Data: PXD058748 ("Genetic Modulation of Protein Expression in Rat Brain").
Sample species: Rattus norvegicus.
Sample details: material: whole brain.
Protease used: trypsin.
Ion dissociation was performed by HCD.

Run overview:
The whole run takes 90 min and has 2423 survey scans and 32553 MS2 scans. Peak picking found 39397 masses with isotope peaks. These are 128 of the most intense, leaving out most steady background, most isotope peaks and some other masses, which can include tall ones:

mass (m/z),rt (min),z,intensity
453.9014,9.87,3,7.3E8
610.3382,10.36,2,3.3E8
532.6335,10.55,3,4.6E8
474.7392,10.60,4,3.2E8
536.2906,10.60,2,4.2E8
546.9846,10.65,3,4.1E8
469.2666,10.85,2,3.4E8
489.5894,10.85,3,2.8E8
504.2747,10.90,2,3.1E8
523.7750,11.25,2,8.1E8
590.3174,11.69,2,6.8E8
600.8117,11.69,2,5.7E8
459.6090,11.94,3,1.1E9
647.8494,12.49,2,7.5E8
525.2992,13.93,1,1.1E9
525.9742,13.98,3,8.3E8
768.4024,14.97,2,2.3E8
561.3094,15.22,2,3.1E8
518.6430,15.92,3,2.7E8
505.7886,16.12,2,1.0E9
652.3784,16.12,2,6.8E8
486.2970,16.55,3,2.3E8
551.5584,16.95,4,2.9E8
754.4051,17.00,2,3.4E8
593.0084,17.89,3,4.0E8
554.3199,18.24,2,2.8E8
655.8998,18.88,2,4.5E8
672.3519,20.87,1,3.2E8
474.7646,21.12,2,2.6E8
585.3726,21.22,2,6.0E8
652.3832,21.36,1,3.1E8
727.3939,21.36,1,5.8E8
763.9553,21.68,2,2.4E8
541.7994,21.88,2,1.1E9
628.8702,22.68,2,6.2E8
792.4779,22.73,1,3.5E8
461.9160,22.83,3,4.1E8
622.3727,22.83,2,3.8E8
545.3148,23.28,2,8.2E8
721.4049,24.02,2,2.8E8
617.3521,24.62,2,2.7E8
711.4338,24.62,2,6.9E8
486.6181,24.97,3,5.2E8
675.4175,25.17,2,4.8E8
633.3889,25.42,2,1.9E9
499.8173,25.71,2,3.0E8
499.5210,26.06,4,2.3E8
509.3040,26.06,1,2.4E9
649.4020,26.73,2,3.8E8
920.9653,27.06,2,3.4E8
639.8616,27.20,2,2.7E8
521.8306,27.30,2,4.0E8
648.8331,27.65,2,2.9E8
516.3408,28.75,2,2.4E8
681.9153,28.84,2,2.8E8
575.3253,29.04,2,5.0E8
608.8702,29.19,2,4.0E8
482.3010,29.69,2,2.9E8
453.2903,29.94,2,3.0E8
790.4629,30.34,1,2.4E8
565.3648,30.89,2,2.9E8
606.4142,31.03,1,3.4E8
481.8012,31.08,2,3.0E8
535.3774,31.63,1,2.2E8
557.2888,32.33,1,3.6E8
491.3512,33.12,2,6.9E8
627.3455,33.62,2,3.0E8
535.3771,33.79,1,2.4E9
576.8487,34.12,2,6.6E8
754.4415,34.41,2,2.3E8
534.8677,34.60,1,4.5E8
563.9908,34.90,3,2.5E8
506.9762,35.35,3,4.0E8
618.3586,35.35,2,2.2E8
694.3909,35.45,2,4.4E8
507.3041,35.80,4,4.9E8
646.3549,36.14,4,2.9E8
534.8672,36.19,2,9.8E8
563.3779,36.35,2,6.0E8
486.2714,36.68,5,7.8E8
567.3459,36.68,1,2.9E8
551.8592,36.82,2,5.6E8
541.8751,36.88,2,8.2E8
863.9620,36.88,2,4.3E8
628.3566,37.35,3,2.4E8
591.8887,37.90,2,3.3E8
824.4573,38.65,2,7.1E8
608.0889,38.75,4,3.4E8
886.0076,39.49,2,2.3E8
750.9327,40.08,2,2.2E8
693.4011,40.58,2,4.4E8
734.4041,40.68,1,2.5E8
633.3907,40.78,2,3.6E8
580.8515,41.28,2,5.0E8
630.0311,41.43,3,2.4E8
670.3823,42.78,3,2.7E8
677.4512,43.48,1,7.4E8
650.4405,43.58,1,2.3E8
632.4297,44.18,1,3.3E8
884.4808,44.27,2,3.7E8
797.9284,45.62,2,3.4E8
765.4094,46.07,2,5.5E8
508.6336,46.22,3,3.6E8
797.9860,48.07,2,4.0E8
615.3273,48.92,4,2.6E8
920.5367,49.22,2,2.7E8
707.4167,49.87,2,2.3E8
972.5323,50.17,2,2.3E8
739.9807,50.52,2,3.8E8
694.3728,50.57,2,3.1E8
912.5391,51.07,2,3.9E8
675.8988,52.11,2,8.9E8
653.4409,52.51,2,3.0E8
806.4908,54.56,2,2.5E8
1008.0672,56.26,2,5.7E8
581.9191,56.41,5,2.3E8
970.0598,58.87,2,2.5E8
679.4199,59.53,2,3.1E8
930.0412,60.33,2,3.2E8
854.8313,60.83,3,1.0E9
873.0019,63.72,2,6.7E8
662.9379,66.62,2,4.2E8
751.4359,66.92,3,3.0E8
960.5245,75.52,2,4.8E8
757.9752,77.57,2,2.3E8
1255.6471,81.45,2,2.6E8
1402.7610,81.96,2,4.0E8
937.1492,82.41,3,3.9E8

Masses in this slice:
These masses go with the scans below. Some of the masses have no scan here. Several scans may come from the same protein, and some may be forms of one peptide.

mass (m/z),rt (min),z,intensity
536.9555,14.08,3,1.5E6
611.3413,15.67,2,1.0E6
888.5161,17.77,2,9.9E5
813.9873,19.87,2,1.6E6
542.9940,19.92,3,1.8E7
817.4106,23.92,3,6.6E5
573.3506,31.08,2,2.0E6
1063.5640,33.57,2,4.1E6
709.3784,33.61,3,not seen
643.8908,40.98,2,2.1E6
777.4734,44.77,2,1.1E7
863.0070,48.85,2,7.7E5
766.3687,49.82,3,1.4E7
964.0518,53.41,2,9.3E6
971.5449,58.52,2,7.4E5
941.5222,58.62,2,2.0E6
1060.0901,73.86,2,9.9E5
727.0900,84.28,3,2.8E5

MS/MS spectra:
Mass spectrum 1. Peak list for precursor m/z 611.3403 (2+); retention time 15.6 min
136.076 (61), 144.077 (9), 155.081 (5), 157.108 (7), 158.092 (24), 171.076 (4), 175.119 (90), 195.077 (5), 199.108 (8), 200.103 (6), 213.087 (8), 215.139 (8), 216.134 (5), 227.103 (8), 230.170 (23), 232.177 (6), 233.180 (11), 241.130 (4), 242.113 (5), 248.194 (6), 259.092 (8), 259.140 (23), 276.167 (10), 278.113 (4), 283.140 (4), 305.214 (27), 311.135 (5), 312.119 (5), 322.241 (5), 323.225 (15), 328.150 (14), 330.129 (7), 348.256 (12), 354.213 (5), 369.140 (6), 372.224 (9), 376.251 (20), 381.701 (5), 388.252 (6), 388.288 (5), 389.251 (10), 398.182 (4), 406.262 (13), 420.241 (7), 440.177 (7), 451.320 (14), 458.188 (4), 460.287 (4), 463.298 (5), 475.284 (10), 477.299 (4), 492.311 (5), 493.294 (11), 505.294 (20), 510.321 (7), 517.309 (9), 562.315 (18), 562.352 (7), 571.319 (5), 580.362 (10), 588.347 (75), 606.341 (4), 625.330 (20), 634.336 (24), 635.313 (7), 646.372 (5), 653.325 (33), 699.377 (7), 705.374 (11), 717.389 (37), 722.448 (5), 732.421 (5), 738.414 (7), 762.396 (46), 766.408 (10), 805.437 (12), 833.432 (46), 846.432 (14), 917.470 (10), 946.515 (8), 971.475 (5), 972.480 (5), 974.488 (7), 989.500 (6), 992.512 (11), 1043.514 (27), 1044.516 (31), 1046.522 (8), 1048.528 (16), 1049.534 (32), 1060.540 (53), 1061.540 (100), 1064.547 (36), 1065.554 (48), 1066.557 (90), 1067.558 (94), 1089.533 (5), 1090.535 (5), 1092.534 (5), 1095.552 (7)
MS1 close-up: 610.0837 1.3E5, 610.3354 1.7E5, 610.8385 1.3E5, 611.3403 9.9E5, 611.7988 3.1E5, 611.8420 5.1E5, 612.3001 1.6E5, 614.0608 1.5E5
What each peak is: 157.108 (y1-H2O), 158.092 (y1-NH3), 175.119 (y1), 200.103 (int(AGA)), 259.140 (y2-NH3), 276.167 (y2), 305.214 (intact tag), 312.119 (int(EEA-H2O)), 330.129 (int(EEA)), 348.256 (a1), 372.224 (y3-NH3), 376.251 (b1), 389.251 (y3), 460.287 (y4), 477.299 (a2), 505.294 (b2), 517.309 (y5), 571.319 (y6-NH3), 588.347 (y6), 606.341 (a3), 634.336 (b3), 699.377 (y7-H2O), 705.374 (b4), 717.389 (y7), 762.396 (b5), 805.437 (a6), 833.432 (b6), 846.432 (y8), 946.515 (b7)
Hits:
- (tmtpro)-AEEAGALTR, very strong
From: Ribosome biogenesis protein BOP1 (Bop1, Q562C2)

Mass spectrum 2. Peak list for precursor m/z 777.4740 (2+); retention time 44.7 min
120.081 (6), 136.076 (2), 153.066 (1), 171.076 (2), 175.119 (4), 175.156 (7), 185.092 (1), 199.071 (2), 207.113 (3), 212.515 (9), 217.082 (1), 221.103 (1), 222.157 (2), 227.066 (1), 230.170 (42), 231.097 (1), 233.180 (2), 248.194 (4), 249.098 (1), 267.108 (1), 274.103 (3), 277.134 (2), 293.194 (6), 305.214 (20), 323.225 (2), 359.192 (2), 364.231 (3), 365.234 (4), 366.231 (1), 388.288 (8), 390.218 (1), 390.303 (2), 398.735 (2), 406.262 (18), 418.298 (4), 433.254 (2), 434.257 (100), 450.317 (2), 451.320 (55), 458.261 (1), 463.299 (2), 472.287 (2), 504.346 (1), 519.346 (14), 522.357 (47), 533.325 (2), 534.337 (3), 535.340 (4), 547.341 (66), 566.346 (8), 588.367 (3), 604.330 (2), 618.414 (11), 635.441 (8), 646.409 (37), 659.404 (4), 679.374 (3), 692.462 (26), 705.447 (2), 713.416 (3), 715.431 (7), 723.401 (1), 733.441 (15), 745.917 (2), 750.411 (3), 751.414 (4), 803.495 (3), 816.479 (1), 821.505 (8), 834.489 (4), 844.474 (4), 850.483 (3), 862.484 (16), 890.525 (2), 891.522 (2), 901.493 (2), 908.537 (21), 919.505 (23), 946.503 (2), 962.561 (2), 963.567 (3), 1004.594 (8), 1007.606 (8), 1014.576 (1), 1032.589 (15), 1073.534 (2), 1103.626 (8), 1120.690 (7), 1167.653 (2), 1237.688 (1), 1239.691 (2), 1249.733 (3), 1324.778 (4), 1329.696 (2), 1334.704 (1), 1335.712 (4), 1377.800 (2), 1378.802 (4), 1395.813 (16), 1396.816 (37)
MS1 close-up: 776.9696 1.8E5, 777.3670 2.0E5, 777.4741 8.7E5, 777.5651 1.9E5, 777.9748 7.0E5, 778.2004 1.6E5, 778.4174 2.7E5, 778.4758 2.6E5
What each peak is: 199.071 (int(SE-H2O)), 217.082 (int(SE)), 274.103 (int(SEG)), 305.214 (intact tag), 406.262 (a1), 434.257 (b1), 451.320 (y1), 504.346 (y2-H2O), 519.346 (a2), 522.357 (y2), 547.341 (b2), 618.414 (a3), 635.441 (y3), 646.409 (b3), 692.462 (y4), 705.447 (a4), 715.431 (b4-H2O), 733.441 (b4), 803.495 (y5-H2O), 821.505 (y5), 834.489 (a5), 844.474 (b5-H2O), 862.484 (b5), 890.525 (y6-H2O), 891.522 (y6-H2O 13C), 901.493 (b6-H2O), 908.537 (y6), 919.505 (b6), 1004.594 (a7), 1007.606 (y7), 1014.576 (b7-H2O), 1032.589 (b7), 1103.626 (b8), 1120.690 (y8)
Hits:
- (tmtpro)-ELVSEGIAK(tmtpro), very strong
From: Isoaspartyl peptidase/L-asparaginase (Asrgl1, Q8VI04)

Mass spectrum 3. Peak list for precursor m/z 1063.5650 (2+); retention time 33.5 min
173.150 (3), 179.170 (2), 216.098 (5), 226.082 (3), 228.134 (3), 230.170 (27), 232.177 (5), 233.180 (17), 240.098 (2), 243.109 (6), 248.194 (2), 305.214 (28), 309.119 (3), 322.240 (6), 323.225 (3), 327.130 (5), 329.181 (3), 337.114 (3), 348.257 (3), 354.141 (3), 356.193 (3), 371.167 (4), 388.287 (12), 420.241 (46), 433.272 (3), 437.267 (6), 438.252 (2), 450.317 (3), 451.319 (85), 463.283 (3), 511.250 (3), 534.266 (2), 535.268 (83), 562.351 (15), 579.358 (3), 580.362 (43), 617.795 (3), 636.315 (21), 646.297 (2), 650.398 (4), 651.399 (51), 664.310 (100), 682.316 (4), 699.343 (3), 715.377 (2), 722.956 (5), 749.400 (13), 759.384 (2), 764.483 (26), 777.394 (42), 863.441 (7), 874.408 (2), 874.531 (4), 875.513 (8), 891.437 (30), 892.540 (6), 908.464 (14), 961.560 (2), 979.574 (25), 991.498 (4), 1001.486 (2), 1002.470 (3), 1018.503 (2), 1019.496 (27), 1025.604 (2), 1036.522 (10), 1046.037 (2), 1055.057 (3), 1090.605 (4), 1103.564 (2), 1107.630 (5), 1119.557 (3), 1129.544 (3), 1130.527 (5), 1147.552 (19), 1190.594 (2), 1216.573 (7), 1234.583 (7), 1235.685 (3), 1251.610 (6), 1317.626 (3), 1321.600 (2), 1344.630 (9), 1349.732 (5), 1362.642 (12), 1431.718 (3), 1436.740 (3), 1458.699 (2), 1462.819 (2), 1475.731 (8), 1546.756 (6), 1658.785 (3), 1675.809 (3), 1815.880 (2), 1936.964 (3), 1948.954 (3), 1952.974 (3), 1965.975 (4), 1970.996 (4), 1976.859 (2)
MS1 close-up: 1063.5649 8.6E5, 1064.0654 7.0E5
What each peak is: 216.098 (int(QS)), 228.134 (int(IN)), 243.109 (int(NQ)), 305.214 (intact tag), 329.181 (int(SQL)), 356.193 (int(INQ)), 371.167 (int(NQQ)), 420.241 (b1), 451.319 (y1), 535.268 (b2), 562.351 (y2-H2O), 580.362 (y2), 636.315 (a3), 646.297 (b3-H2O), 651.399 (y3), 664.310 (b3), 749.400 (a4), 759.384 (b4-H2O), 764.483 (y4), 777.394 (b4), 863.441 (a5), 874.408 (b5-NH3), 874.531 (y5-H2O), 875.513 (y5-NH3), 891.437 (b5), 892.540 (y5), 961.560 (y6-H2O), 979.574 (y6), 991.498 (a6), 1001.486 (b6-H2O), 1002.470 (b6-NH3), 1019.496 (b6), 1055.057 (precursor-NH3++), 1090.605 (y7-NH3), 1107.630 (y7), 1119.557 (a7), 1129.544 (b7-H2O), 1130.527 (b7-NH3), 1147.552 (b7), 1216.573 (b8-H2O), 1234.583 (b8), 1235.685 (y8), 1344.630 (b9-H2O), 1349.732 (y9), 1362.642 (b9), 1458.699 (b10-NH3), 1462.819 (y10), 1475.731 (b10), 1546.756 (b11), 1658.785 (b12-NH3), 1675.809 (b12)
Hits:
- (tmtpro)-DDEINQQSQLAEK(tmtpro), very strong
From: Kinesin heavy chain isoform 5C (Kif5c, P56536)

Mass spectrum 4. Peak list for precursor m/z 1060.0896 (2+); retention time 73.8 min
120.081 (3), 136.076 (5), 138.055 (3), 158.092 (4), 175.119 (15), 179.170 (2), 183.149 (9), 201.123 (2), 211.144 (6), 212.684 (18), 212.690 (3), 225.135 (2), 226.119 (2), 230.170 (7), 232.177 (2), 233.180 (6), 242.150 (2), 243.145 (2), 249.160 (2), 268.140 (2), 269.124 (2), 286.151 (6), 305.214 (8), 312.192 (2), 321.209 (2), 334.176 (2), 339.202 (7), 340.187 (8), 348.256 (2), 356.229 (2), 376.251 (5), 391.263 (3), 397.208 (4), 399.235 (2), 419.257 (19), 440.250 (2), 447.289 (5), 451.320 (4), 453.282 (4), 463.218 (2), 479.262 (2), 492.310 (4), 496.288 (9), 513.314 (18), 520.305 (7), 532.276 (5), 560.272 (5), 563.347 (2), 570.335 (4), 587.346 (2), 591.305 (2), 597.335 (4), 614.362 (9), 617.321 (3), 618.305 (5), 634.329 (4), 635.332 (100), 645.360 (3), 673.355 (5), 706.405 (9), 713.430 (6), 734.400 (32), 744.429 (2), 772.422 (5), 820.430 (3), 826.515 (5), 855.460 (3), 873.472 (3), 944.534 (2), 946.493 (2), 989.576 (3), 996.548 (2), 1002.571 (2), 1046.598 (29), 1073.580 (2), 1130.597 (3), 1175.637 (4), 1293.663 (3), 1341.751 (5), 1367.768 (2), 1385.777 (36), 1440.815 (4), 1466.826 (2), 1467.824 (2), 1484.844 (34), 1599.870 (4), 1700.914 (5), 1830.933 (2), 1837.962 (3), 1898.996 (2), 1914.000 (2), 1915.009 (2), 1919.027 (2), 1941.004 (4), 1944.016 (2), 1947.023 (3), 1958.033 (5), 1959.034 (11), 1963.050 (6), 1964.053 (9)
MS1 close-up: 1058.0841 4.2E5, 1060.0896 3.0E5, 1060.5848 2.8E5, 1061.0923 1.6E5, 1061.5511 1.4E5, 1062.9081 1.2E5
What each peak is: 136.076 (imm(Y)), 158.092 (y1-NH3), 175.119 (y1), 183.149 (int(PL-CO)), 201.123 (int(VT)), 211.144 (int(PL)), 242.150 (int(IQ)), 286.151 (y2-NH3), 305.214 (intact tag), 312.192 (int(TPI)), 334.176 (int(GYL)), 339.202 (int(PIQ)), 340.187 (int(PLE)), 391.263 (a1), 397.208 (int(PLEG)), 399.235 (y3-NH3), 419.257 (b1), 440.250 (int(TPIQ)), 463.218 (int(LEGY)), 492.310 (a2), 496.288 (y4-NH3), 513.314 (y4), 520.305 (b2), 560.272 (int(PLEGY)), 597.335 (y5-NH3), 614.362 (y5), 617.321 (b3-H2O), 618.305 (b3-NH3), 635.332 (b3), 673.355 (int(PLEGYL)), 706.405 (a4), 713.430 (y6), 734.400 (b4), 826.515 (y7), 944.534 (b6), 989.576 (y8), 1046.598 (y9), 1073.580 (b7), 1130.597 (b8), 1175.637 (y10), 1293.663 (b9), 1367.768 (y12-H2O), 1385.777 (y12), 1466.826 (y13-H2O), 1467.824 (y13-NH3), 1484.844 (y13), 1599.870 (y14), 1700.914 (y15)
Hits:
- (tmtpro)-NTDVPLEGYLVTPIQR, very strong
From: Phosphatidylinositol-3,4,5-trisphosphate-dependent Rac exchange factor 2 (Prex2, A0ABK0L6V7)

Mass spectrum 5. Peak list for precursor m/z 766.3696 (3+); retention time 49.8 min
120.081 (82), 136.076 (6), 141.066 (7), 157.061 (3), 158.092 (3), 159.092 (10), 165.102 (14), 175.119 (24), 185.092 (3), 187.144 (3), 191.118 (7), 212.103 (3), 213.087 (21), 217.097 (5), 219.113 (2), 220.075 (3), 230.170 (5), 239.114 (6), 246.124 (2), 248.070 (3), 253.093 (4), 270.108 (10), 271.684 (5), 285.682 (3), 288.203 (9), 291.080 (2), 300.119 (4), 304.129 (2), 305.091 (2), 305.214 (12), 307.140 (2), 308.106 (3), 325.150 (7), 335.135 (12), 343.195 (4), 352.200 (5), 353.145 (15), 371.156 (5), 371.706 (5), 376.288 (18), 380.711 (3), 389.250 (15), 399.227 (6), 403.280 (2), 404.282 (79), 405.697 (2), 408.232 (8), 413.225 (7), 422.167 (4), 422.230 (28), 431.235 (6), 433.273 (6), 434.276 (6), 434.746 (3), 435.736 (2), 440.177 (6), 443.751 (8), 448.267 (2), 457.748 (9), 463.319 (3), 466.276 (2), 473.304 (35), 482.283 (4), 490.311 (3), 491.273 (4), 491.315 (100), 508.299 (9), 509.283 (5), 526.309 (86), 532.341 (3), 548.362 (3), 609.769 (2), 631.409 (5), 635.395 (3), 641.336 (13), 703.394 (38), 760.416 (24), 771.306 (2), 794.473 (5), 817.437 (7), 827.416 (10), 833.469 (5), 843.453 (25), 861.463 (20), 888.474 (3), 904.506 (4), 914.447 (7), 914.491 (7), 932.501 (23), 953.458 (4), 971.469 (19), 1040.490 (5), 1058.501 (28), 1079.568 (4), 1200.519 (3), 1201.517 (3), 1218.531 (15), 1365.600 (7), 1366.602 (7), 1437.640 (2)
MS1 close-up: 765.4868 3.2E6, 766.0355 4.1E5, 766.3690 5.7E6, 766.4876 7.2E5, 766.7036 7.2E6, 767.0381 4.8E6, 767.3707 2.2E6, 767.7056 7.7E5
What each peak is: 120.081 (imm(F)), 158.092 (y1-NH3), 159.092 (imm(W)), 175.119 (y1), 185.092 (int(SP)), 191.118 (int(AF-CO)), 213.087 (int(PD)), 219.113 (int(AF)), 220.075 (int(C(cam)S-CO)), 239.114 (int(HT)), 248.070 (int(C(cam)S)), 253.093 (int(DH)), 270.108 (int(PDG)), 288.203 (y2), 300.119 (int(SPD)), 305.091 (int(C(cam)SG)), 305.214 (intact tag), 308.106 (int(FC(cam))), 352.200 (int(HTL)), 371.156 (int(PDGT)), 376.288 (a1), 389.250 (y3), 404.282 (b1), 405.697 (y6-NH3++), 463.319 (a2), 473.304 (b2-H2O), 491.315 (b2), 508.299 (y4-H2O), 509.283 (y4-NH3), 526.309 (y4), 609.769 (y10++), 641.336 (y5), 703.394 (b4), 760.416 (b5), 827.416 (y6), 833.469 (a6), 843.453 (b6-H2O), 861.463 (b6), 904.506 (a7), 914.447 (y7), 914.491 (b7-H2O), 932.501 (b7), 953.458 (y8-H2O), 971.469 (y8), 1040.490 (y9-H2O), 1058.501 (y9), 1079.568 (b8), 1200.519 (y10-H2O), 1201.517 (y10-H2O 13C), 1218.531 (y10), 1365.600 (y11), 1366.602 (y11 13C)
Hits:
- (tmtpro)-VSPDGTAFC(cam)SGSWDHTLR, very strong
From: Guanine nucleotide-binding protein subunit beta-5 (Gnb5, P62882)

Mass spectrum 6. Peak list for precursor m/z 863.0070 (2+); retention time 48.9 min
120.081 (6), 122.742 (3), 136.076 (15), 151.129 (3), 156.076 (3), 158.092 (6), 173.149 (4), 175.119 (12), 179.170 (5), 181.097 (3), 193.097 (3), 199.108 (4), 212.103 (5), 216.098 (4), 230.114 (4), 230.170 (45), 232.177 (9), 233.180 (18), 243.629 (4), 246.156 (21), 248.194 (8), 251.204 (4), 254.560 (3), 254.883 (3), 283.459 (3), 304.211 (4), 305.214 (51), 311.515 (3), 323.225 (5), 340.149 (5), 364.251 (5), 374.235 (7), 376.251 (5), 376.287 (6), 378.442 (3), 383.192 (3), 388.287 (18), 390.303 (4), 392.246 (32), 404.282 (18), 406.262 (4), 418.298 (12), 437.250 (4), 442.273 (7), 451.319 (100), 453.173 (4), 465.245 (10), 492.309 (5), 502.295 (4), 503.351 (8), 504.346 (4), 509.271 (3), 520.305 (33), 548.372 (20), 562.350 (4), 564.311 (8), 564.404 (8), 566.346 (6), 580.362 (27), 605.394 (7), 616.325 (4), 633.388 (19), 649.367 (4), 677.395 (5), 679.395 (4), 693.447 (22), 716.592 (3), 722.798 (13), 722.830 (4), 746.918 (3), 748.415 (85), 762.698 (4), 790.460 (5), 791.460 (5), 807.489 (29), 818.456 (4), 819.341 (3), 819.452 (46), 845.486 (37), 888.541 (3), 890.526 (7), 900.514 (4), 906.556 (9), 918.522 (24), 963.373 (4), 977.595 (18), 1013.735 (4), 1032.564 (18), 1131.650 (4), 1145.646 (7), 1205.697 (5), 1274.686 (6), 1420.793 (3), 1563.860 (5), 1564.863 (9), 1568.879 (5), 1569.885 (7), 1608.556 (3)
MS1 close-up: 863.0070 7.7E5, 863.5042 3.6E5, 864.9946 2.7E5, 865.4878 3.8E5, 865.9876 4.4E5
What each peak is: 305.214 (intact tag), 364.251 (a1), 392.246 (b1), 451.319 (y1), 492.309 (a2), 502.295 (b2-H2O), 520.305 (b2), 562.350 (y2-H2O), 580.362 (y2), 605.394 (a3), 633.388 (b3), 693.447 (y3), 748.415 (b4), 790.460 (y4-NH3), 791.460 (a5), 807.489 (y4), 819.452 (b5), 888.541 (y5-H2O), 890.526 (a6), 900.514 (b6-H2O), 906.556 (y5), 918.522 (b6), 977.595 (y6), 1032.564 (b7), 1145.646 (b8), 1205.697 (y8), 1274.686 (b9)
Hits:
- (tmtpro)-SQLDAVNLEK(tmtpro), very strong
From: non-specific serine/threonine protein kinase (Sik2, E9PSK5)

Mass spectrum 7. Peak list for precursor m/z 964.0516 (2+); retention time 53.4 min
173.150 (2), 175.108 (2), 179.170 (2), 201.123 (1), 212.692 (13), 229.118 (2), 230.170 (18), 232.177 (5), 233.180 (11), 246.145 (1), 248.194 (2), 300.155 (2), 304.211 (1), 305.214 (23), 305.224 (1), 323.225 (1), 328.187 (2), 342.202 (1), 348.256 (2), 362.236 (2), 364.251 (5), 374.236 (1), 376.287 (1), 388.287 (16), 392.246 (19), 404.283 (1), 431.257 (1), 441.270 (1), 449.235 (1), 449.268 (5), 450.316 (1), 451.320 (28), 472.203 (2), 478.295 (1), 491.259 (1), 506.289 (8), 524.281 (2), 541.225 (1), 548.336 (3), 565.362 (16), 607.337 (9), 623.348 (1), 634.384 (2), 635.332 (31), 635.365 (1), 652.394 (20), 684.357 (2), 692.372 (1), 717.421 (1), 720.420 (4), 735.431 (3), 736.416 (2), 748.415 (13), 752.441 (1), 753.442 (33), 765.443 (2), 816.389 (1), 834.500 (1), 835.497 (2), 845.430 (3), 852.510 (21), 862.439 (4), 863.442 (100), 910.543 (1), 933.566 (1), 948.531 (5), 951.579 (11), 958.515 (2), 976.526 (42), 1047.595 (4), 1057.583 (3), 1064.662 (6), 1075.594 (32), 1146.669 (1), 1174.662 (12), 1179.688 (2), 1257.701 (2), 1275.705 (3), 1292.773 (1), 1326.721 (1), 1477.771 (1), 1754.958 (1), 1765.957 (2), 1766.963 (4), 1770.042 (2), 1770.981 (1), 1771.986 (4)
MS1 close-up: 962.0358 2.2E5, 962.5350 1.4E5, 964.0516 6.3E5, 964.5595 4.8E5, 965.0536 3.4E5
What each peak is: 201.123 (int(VT)), 229.118 (int(LD)), 300.155 (int(GEL)), 305.214 (intact tag), 328.187 (int(DIV)), 342.202 (int(LDI)), 364.251 (a1), 392.246 (b1), 431.257 (b2-H2O), 441.270 (int(LDIV)), 449.268 (b2), 451.320 (y1), 478.295 (a3), 506.289 (b3), 548.336 (y2-NH3), 565.362 (y2), 607.337 (a4), 634.384 (y3-H2O), 635.332 (b4), 635.365 (y3-NH3), 652.394 (y3), 720.420 (a5), 735.431 (y4-H2O), 736.416 (y4-NH3), 748.415 (b5), 753.442 (y4), 834.500 (y5-H2O), 845.430 (b6-H2O), 852.510 (y5), 863.442 (b6), 933.566 (y6-H2O), 948.531 (a7), 951.579 (y6), 958.515 (b7-H2O), 976.526 (b7), 1047.595 (a8), 1057.583 (b8-H2O), 1064.662 (y7), 1075.594 (b8), 1146.669 (a9), 1174.662 (b9), 1179.688 (y8), 1257.701 (b10-H2O), 1275.705 (b10), 1292.773 (y9)
Hits:
- (tmtpro)-SGGELDIVVTSNK(tmtpro), very strong
From: Protein PRRC1 (Prrc1, Q3T1I4)

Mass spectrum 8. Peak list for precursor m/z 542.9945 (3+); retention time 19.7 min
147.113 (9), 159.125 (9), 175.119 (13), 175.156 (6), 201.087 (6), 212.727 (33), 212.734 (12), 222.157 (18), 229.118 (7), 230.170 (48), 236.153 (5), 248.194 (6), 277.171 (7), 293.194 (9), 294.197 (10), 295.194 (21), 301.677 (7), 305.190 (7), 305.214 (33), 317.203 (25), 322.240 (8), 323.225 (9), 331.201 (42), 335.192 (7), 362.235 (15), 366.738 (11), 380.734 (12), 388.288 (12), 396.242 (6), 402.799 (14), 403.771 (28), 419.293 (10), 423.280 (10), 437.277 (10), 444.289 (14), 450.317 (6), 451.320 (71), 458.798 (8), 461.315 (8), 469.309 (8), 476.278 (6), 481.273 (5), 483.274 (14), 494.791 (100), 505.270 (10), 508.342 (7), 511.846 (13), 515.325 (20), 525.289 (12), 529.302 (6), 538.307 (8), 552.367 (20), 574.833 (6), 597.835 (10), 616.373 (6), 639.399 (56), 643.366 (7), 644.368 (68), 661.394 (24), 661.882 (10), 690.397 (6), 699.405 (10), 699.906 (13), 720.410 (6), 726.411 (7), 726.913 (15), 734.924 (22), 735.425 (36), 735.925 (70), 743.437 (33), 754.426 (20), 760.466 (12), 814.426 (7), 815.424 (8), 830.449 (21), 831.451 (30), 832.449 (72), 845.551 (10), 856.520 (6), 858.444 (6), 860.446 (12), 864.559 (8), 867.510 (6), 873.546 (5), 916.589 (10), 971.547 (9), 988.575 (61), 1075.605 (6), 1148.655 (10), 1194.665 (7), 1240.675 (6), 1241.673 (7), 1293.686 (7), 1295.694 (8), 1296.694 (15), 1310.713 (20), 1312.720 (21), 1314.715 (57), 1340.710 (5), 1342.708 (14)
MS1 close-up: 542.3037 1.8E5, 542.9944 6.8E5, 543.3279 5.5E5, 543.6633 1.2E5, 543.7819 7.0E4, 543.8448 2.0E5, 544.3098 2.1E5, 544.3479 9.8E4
What each peak is: 305.214 (intact tag), 331.201 (b3++), 380.734 (b4++), 437.277 (b5++), 451.320 (y1), 461.315 (b1), 494.791 (b6++), 515.325 (b2-NH3), 529.302 (b7-H2O++), 538.307 (b7++), 552.367 (y2), 574.833 (y8-H2O++), 639.399 (y3), 644.368 (b3-NH3), 661.394 (b3), 743.437 (b4-NH3), 754.426 (y4), 760.466 (b4), 845.551 (a5), 856.520 (b5-NH3), 867.510 (y5), 873.546 (b5), 971.547 (b6-NH3), 988.575 (b6), 1075.605 (b7), 1148.655 (y8-H2O)
Hits:
- (tmtpro)-RAEVLDSTK(tmtpro), very strong
From: Cytochrome b-c1 complex subunit Rieske, mitochondrial (Uqcrfs1, P20788)

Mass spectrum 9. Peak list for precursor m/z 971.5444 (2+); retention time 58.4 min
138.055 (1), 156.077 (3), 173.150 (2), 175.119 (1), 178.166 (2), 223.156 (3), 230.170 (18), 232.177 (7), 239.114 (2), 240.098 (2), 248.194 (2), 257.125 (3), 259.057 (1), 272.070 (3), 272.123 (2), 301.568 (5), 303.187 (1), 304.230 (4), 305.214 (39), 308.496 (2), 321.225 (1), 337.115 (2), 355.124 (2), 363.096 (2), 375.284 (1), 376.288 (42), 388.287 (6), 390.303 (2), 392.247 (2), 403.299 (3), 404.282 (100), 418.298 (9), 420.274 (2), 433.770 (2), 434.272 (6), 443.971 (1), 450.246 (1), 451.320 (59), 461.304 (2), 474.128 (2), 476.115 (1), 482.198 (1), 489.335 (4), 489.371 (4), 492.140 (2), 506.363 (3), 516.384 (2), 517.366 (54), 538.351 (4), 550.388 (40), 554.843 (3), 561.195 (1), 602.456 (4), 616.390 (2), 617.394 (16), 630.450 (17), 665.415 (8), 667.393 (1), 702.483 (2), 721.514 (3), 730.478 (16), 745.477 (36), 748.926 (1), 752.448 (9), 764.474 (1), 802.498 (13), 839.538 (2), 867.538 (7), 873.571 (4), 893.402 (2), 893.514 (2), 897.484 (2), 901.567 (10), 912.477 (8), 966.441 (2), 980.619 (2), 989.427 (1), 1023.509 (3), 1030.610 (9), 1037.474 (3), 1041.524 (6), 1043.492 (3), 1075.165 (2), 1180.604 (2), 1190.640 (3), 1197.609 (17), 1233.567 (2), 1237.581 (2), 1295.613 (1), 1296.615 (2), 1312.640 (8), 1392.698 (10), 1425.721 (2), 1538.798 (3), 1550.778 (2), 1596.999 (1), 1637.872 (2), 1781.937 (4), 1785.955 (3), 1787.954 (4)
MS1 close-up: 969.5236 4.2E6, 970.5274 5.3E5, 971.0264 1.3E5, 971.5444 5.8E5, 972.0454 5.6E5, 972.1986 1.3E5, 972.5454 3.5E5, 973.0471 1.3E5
What each peak is: 272.123 (int(DGV)), 305.214 (intact tag), 363.096 (int(C(cam)SD)), 376.288 (a1), 404.282 (b1), 451.320 (y1), 489.371 (a2), 492.140 (int(EC(cam)SD)), 517.366 (b2), 550.388 (y2), 602.456 (a3), 630.450 (b3), 665.415 (y3), 745.477 (b4), 752.448 (y4), 802.498 (b5), 873.571 (a6), 901.567 (b6), 912.477 (y5), 1023.509 (y6-H2O), 1030.610 (b7), 1041.524 (y6), 1190.640 (b8), 1197.609 (y8), 1295.613 (y9-NH3), 1296.615 (y9-NH3 13C), 1312.640 (y9), 1392.698 (b10), 1425.721 (y10), 1538.798 (y11)
Hits:
- (tmtpro)-VLIDGVEC(cam)SDVK(tmtpro), very strong
From: Phosphofurin acidic cluster sorting protein 2 (Pacs2, D3ZJG4)

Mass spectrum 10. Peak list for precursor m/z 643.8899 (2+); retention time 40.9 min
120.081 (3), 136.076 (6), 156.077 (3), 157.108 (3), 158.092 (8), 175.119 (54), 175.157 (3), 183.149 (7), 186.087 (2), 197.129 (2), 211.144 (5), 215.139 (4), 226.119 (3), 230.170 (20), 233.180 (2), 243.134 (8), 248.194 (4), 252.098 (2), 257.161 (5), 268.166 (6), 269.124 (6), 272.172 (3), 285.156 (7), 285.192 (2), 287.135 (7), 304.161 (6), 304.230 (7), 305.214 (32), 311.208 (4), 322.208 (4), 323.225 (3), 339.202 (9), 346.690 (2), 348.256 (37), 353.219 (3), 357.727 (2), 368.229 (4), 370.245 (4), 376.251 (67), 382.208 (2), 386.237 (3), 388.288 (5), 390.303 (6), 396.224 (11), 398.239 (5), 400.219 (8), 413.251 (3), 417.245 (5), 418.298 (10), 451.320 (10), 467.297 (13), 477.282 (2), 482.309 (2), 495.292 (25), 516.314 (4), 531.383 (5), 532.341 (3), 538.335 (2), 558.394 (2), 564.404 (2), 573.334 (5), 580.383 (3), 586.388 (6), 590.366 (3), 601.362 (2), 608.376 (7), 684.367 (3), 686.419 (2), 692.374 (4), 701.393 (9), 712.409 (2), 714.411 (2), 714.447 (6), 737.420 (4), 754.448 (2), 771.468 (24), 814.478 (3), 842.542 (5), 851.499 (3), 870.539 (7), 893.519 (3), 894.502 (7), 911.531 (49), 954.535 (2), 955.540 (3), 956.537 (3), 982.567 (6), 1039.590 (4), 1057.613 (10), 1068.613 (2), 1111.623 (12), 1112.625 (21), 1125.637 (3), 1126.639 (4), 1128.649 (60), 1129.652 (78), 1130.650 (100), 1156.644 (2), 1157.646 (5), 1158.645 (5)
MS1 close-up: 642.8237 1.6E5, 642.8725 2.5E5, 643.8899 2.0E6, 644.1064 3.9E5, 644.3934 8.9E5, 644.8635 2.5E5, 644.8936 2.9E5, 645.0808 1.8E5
What each peak is: 157.108 (y1-H2O), 158.092 (y1-NH3), 175.119 (y1), 186.087 (int(GAG)), 268.166 (int(PLG)), 285.156 (int(GAGV)), 287.135 (y2-NH3), 304.161 (y2), 305.214 (intact tag), 339.202 (int(PLGA)), 348.256 (a1), 376.251 (b1), 396.224 (int(PLGAG)), 400.219 (y3-NH3), 417.245 (y3), 495.292 (int(PLGAGV)), 516.314 (y4), 558.394 (a3), 573.334 (y5), 586.388 (b3), 684.367 (y7-NH3), 701.393 (y7), 714.447 (b5), 771.468 (b6), 814.478 (y8), 842.542 (a7), 870.539 (b7), 893.519 (y9-H2O), 894.502 (y9-NH3), 911.531 (y9)
Hits:
- (tmtpro)-APLGAGVIER, very strong
From: LysM and putative peptidoglycan-binding domain-containing protein 2 (Lysmd2, A0A8J8XSR6)

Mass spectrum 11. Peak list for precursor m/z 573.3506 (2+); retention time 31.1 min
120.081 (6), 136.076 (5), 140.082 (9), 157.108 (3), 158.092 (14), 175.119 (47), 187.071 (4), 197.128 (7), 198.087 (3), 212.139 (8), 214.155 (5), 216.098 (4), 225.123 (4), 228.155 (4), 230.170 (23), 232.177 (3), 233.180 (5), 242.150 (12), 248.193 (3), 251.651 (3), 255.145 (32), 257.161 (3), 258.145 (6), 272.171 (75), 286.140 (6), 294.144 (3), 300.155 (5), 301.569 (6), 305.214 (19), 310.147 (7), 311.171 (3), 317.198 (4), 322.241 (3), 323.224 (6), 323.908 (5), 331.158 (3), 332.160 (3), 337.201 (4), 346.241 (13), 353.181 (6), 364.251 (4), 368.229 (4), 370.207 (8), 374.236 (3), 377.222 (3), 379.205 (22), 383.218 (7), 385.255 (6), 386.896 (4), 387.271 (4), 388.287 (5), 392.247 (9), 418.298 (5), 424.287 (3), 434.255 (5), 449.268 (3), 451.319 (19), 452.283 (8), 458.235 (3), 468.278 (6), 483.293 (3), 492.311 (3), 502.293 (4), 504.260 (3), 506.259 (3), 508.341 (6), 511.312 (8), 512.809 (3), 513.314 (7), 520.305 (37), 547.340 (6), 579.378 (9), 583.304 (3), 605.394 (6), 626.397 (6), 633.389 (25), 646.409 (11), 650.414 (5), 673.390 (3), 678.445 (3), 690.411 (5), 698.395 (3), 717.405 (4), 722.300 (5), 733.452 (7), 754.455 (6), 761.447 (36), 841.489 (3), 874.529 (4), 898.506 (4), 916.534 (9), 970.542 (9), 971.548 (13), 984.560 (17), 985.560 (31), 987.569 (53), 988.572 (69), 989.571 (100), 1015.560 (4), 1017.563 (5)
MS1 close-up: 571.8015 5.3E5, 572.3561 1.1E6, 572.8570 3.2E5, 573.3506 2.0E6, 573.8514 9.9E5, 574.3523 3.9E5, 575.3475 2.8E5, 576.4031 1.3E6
What each peak is: 157.108 (y1-H2O), 158.092 (y1-NH3), 175.119 (y1), 255.145 (y2-NH3), 257.161 (y4++), 272.171 (y2), 305.214 (intact tag), 364.251 (a1), 368.229 (y3-NH3), 370.207 (int(QLQ)), 385.255 (y3), 392.247 (b1), 452.283 (int(LQIP)), 483.293 (int(QLQI)), 492.311 (a2), 502.293 (b2-H2O), 513.314 (y4), 520.305 (b2), 605.394 (a3), 626.397 (y5), 633.389 (b3), 733.452 (a4), 754.455 (y6), 761.447 (b4), 874.529 (b5)
Hits:
- (tmtpro)-SQLQIPR, strong
From: Phosphofurin acidic cluster sorting protein 2 (Pacs2, D3ZJG4)

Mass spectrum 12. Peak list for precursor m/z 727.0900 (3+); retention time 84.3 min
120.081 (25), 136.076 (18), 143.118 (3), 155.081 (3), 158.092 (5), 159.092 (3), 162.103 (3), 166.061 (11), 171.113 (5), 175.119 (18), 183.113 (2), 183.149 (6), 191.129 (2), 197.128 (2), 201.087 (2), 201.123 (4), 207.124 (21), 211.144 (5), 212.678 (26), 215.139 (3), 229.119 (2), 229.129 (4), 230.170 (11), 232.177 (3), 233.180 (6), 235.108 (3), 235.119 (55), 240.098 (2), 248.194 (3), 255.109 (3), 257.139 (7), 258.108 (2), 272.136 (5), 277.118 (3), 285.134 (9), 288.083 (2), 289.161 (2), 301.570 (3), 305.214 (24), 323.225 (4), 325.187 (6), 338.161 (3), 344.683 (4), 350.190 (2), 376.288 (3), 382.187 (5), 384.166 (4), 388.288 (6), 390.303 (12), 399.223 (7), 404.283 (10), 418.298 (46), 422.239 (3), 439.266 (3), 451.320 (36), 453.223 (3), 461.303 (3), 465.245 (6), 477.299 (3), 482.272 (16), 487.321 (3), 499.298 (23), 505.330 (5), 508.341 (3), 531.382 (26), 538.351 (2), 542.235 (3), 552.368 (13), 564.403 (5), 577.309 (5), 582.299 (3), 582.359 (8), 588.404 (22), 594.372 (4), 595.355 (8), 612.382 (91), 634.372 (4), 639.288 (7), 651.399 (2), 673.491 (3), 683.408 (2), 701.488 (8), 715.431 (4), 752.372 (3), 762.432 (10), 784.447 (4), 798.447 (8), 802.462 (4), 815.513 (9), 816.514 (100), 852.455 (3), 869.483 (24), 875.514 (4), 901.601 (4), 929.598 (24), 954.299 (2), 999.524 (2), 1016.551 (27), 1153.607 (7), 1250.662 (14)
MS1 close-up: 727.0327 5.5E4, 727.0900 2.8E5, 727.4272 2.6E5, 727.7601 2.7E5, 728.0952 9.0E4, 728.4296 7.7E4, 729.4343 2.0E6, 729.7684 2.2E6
What each peak is: 120.081 (imm(F)), 143.118 (int(IG-CO)), 158.092 (y1-NH3), 171.113 (int(IG)), 175.119 (y1), 183.149 (int(IP-CO)), 201.123 (int(LD-CO)), 207.124 (int(PH-CO)), 211.144 (int(IP)), 229.119 (int(LD)), 235.119 (int(PH)), 257.139 (int(HF-CO)), 258.108 (int(AAD)), 272.136 (y2-NH3), 285.134 (int(HF)), 289.161 (y2), 305.214 (intact tag), 325.187 (int(PLN)), 382.187 (int(PHF)), 390.303 (a1), 399.223 (int(IGLD)), 418.298 (b1), 453.223 (int(PHFA)), 482.272 (y4-NH3), 499.298 (y4), 531.382 (b2), 577.309 (y10++), 582.359 (b8++), 588.404 (b3), 595.355 (y5-NH3), 612.382 (y5), 639.288 (int(PHFAAD)), 673.491 (a4), 701.488 (b4), 784.447 (b12++), 798.447 (y7), 816.514 (b5), 852.455 (y8-NH3), 869.483 (y8), 901.601 (a6), 929.598 (b6), 999.524 (y9-NH3), 1016.551 (y9), 1153.607 (y10), 1250.662 (y11)
Hits:
- (tmtpro)-LIGLDIPHFAADLPLNR, very strong
From: Receptor-type tyrosine-protein phosphatase O (Ptpro, A0A8I6AS38)

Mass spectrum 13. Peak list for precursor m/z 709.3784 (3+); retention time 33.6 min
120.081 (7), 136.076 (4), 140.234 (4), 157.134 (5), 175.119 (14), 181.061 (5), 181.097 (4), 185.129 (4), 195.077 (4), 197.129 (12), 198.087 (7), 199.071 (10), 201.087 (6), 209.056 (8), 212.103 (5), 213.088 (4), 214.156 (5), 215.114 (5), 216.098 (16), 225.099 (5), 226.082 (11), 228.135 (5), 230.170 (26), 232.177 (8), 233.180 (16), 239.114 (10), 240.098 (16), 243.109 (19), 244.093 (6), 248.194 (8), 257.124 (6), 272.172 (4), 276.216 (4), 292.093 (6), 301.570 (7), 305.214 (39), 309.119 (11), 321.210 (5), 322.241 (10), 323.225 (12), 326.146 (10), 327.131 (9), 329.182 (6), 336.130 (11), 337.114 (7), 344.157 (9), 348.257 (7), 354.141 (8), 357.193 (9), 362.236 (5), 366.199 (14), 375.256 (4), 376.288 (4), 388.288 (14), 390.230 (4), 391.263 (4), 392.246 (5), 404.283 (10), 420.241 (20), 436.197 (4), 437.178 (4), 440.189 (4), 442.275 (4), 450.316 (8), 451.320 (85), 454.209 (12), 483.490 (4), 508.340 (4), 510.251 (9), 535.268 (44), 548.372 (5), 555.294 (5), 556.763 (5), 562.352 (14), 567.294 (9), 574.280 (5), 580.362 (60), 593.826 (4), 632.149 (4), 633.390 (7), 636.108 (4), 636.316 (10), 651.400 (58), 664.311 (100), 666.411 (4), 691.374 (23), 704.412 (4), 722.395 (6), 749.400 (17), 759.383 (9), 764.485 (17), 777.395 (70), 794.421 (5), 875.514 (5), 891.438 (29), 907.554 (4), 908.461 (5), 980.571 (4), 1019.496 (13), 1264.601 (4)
The same neutral mass as scan 3, in a different charge state and at about the same time. Shared peaks include that scan's b3, b4, b5, b6, y1, y2, y3 and y4.
What each peak is: 157.134 (int(LA-CO)), 185.129 (int(LA)), 198.087 (int(QS-H2O)), 201.087 (int(AE)), 215.114 (int(NQ-CO)), 216.098 (int(QS)), 228.135 (int(IN)), 243.109 (int(NQ)), 257.124 (int(QQ)), 305.214 (intact tag), 326.146 (int(QQS-H2O)), 329.182 (int(SQL)), 344.157 (int(QQS)), 392.246 (a1), 420.241 (b1), 451.320 (y1), 535.268 (b2), 562.352 (y2-H2O), 580.362 (y2), 633.390 (y3-H2O), 636.316 (a3), 651.400 (y3), 664.311 (b3), 749.400 (a4), 759.383 (b4-H2O), 764.485 (y4), 777.395 (b4), 875.514 (y5-NH3), 891.438 (b5), 1019.496 (b6)
Hits:
- (tmtpro)-DDEINQQSQLAEK(tmtpro), very strong
From: Kinesin heavy chain isoform 5C (Kif5c, P56536)

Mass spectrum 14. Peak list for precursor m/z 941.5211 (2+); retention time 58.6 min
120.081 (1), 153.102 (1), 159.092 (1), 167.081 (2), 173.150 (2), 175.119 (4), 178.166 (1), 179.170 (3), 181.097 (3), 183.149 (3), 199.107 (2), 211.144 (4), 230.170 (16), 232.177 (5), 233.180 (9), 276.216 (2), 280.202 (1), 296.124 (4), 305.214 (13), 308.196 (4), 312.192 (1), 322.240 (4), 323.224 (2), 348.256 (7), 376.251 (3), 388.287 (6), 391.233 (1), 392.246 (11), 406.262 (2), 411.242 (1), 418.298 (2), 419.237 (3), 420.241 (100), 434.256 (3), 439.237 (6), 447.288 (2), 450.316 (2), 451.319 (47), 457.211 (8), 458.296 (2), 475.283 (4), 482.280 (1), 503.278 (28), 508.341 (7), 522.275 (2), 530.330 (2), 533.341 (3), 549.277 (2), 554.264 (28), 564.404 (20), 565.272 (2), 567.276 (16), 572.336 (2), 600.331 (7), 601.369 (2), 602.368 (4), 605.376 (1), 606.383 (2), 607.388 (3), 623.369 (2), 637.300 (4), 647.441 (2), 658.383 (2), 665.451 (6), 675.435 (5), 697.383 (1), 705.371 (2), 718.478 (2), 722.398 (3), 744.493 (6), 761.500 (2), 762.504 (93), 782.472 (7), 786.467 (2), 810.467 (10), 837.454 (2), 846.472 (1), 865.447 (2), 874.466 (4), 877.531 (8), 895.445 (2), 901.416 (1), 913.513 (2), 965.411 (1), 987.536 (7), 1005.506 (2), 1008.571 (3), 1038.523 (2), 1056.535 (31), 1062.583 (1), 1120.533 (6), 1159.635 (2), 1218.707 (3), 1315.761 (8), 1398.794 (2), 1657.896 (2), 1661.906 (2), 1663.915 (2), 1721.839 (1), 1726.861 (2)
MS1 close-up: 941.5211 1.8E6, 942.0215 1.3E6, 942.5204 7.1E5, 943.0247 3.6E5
What each peak is: 181.097 (int(PT-H2O)), 183.149 (int(PL-CO)), 199.107 (int(PT)), 211.144 (int(PL)), 305.214 (intact tag), 308.196 (int(PPL)), 312.192 (int(PTL)), 392.246 (a1), 420.241 (b1), 439.237 (int(PPLM)), 451.319 (y1), 457.211 (int(PLMD)), 503.278 (b2-CH4SO), 554.264 (int(PPLMD)), 564.404 (y2), 567.276 (b2), 600.331 (b3-CH4SO), 647.441 (y3-H2O), 658.383 (y9++), 665.451 (y3), 697.383 (b4-CH4SO), 744.493 (y4-H2O), 762.504 (y4), 810.467 (b5-CH4SO), 846.472 (a5), 874.466 (b5), 877.531 (y5), 1005.506 (b6), 1008.571 (y6), 1056.535 (b7-CH4SO), 1120.533 (b7), 1218.707 (y8), 1315.761 (y9), 1398.794 (y10-CH4SO)
Hits:
- (tmtpro)-DM(ox)PPLMDPTLK(tmtpro), very strong
From: glutathione transferase (Gstt3, A0A8I6GKZ0)

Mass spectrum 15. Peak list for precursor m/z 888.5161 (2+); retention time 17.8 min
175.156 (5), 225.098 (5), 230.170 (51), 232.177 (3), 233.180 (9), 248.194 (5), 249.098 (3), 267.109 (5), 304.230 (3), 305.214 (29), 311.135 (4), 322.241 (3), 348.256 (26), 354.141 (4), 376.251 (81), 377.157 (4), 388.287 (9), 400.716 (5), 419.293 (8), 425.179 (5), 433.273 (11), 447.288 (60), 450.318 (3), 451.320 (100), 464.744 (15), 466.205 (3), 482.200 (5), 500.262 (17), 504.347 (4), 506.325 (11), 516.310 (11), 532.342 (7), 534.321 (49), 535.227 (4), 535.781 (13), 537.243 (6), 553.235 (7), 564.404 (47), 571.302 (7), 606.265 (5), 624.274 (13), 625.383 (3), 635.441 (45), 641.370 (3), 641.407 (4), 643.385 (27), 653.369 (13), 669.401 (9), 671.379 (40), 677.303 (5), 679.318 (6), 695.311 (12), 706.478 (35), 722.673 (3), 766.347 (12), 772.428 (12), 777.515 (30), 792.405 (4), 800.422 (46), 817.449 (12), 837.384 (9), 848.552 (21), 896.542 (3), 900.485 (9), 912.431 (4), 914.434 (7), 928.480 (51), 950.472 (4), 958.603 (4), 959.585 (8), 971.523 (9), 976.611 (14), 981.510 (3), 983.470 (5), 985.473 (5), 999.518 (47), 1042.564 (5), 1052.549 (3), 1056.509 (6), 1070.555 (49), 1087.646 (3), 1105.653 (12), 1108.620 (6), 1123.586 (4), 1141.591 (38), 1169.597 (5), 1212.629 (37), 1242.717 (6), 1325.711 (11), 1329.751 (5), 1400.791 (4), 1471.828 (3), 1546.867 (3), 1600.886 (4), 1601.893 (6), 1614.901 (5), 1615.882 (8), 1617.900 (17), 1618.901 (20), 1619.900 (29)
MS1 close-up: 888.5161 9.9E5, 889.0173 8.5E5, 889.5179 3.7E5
What each peak is: 225.098 (int(SH)), 249.098 (int(HE-H2O)), 267.109 (int(HE)), 305.214 (intact tag), 348.256 (a1), 354.141 (int(SHE)), 376.251 (b1), 419.293 (a2), 425.179 (int(ASHE)), 447.288 (b2), 451.320 (y1), 464.744 (b6++), 466.205 (int(HEQA)), 482.200 (int(SHEQ)), 500.262 (b7++), 506.325 (a3), 516.310 (b3-H2O), 534.321 (b3), 535.781 (b8++), 564.404 (y2), 571.302 (b9++), 635.441 (y3), 643.385 (a4), 653.369 (b4-H2O), 671.379 (b4), 706.478 (y4), 772.428 (a5), 777.515 (y5), 800.422 (b5), 848.552 (y6), 900.485 (a6), 928.480 (b6), 959.585 (y7-NH3), 971.523 (a7), 976.611 (y7), 981.510 (b7-H2O), 999.518 (b7), 1042.564 (a8), 1052.549 (b8-H2O), 1070.555 (b8), 1087.646 (y8-H2O), 1105.653 (y8), 1123.586 (b9-H2O), 1141.591 (b9), 1212.629 (b10), 1242.717 (y9), 1325.711 (b11), 1329.751 (y10), 1400.791 (y11)
Hits:
- (tmtpro)-AASHEQAAAALK(tmtpro), very strong
From: Disks large homolog 1 (Dlg1, Q62696)
Likely co-fragmented peptide: (tmtpro)-QVHPDTGISSK(tmtpro) (2+, m/z 889.01): 532.342 (b2), 625.383 (y3), 669.401 (b3), 896.542 (y6), 1108.620 (y8)

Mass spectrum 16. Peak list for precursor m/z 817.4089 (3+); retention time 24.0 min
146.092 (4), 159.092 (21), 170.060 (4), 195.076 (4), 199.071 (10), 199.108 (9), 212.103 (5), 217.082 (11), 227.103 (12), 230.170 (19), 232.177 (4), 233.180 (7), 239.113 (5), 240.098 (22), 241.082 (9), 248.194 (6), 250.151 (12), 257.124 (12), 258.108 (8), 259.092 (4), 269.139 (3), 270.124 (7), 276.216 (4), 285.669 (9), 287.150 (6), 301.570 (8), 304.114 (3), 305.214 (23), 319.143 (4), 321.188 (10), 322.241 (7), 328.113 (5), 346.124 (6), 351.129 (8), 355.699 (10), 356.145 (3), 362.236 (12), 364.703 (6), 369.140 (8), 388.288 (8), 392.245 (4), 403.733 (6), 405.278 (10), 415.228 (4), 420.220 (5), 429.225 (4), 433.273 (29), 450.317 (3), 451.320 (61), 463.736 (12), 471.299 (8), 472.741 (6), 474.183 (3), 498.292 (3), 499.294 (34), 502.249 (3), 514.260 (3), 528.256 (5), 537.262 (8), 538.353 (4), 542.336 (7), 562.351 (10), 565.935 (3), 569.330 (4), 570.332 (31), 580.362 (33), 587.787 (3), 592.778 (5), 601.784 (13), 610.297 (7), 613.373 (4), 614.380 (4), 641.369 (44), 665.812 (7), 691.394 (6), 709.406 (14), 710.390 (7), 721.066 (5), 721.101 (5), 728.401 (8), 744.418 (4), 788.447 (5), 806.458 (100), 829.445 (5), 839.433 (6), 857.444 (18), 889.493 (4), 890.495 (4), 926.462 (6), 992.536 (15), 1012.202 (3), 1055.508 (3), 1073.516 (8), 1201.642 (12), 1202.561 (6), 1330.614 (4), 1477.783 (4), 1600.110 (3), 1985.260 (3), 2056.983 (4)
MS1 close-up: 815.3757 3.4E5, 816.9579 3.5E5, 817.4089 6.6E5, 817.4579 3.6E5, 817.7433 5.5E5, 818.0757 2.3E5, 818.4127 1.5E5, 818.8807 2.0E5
What each peak is: 159.092 (imm(W)), 199.071 (int(SE-H2O)), 199.108 (int(PE-CO)), 217.082 (int(SE)), 227.103 (int(PE)), 240.098 (int(EQ-H2O)), 241.082 (int(EE-H2O)), 250.151 (b2++), 257.124 (int(QQ)), 258.108 (int(EQ)), 259.092 (int(EE)), 285.669 (b3++), 304.114 (int(SES)), 305.214 (intact tag), 321.188 (b4++), 328.113 (int(ESE-H2O)), 346.124 (int(ESE)), 355.699 (b5-H2O++), 356.145 (int(PEE)), 362.236 (b1), 364.703 (b5++), 403.733 (y4++), 420.220 (b6-H2O++), 429.225 (b6++), 451.320 (y1), 463.736 (b7-H2O++), 471.299 (a2), 472.741 (b7++), 474.183 (int(SEEQ)), 499.294 (b2), 528.256 (b8-H2O++), 537.262 (b8++), 542.336 (a3), 562.351 (y2-H2O), 570.332 (b3), 580.362 (y2), 592.778 (b9-H2O++), 601.784 (b9++), 613.373 (a4), 641.369 (b4), 665.812 (b10++), 691.394 (y3-H2O), 709.406 (y3), 710.390 (b5-H2O), 728.401 (b5), 788.447 (y4-H2O), 806.458 (y4), 829.445 (a6), 839.433 (b6-H2O), 857.444 (b6), 926.462 (b7-H2O), 992.536 (y5), 1055.508 (b8-H2O), 1073.516 (b8), 1202.561 (b9), 1330.614 (b10)
Hits:
- (tmtpro)-GHAASESEEQQWPEEK(tmtpro), very strong
From: Sister chromatid cohesion protein PDS5 homolog B (Pds5b, Q6TRW4)

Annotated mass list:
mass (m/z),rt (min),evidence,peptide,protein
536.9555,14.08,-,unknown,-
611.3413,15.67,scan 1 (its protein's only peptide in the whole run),(tmtpro)-AEEAGALTR,Bop1 (rests on one peptide)
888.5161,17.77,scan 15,(tmtpro)-AASHEQAAAALK(tmtpro),Dlg1
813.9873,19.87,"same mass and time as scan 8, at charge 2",(tmtpro)-RAEVLDSTK(tmtpro),Uqcrfs1
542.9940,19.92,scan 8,(tmtpro)-RAEVLDSTK(tmtpro),Uqcrfs1
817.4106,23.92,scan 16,(tmtpro)-GHAASESEEQQWPEEK(tmtpro),Pds5b
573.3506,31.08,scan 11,(tmtpro)-SQLQIPR,Pacs2
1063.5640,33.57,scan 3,(tmtpro)-DDEINQQSQLAEK(tmtpro),Kif5c
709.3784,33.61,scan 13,(tmtpro)-DDEINQQSQLAEK(tmtpro),Kif5c
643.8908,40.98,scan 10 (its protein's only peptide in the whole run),(tmtpro)-APLGAGVIER,Lysmd2 (rests on one peptide)
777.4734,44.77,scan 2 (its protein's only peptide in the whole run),(tmtpro)-ELVSEGIAK(tmtpro),Asrgl1 (rests on one peptide)
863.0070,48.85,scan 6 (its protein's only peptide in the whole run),(tmtpro)-SQLDAVNLEK(tmtpro),Sik2 (rests on one peptide)
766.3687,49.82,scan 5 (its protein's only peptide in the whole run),(tmtpro)-VSPDGTAFC(cam)SGSWDHTLR,Gnb5 (rests on one peptide)
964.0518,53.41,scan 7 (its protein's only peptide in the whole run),(tmtpro)-SGGELDIVVTSNK(tmtpro),Prrc1 (rests on one peptide)
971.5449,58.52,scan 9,(tmtpro)-VLIDGVEC(cam)SDVK(tmtpro),Pacs2
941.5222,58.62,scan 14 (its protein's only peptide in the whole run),(tmtpro)-DM(ox)PPLMDPTLK(tmtpro),Gstt3 (rests on one peptide)
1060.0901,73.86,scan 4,(tmtpro)-NTDVPLEGYLVTPIQR,Prex2
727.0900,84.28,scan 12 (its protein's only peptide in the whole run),(tmtpro)-LIGLDIPHFAADLPLNR,Ptpro (rests on one peptide)

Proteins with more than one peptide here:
- Scans 9 and 11: 2 peptides of Phosphofurin acidic cluster sorting protein 2 (Pacs2, D3ZJG4). These scans cover residues 464-470 and 864-875 of its 902 residues.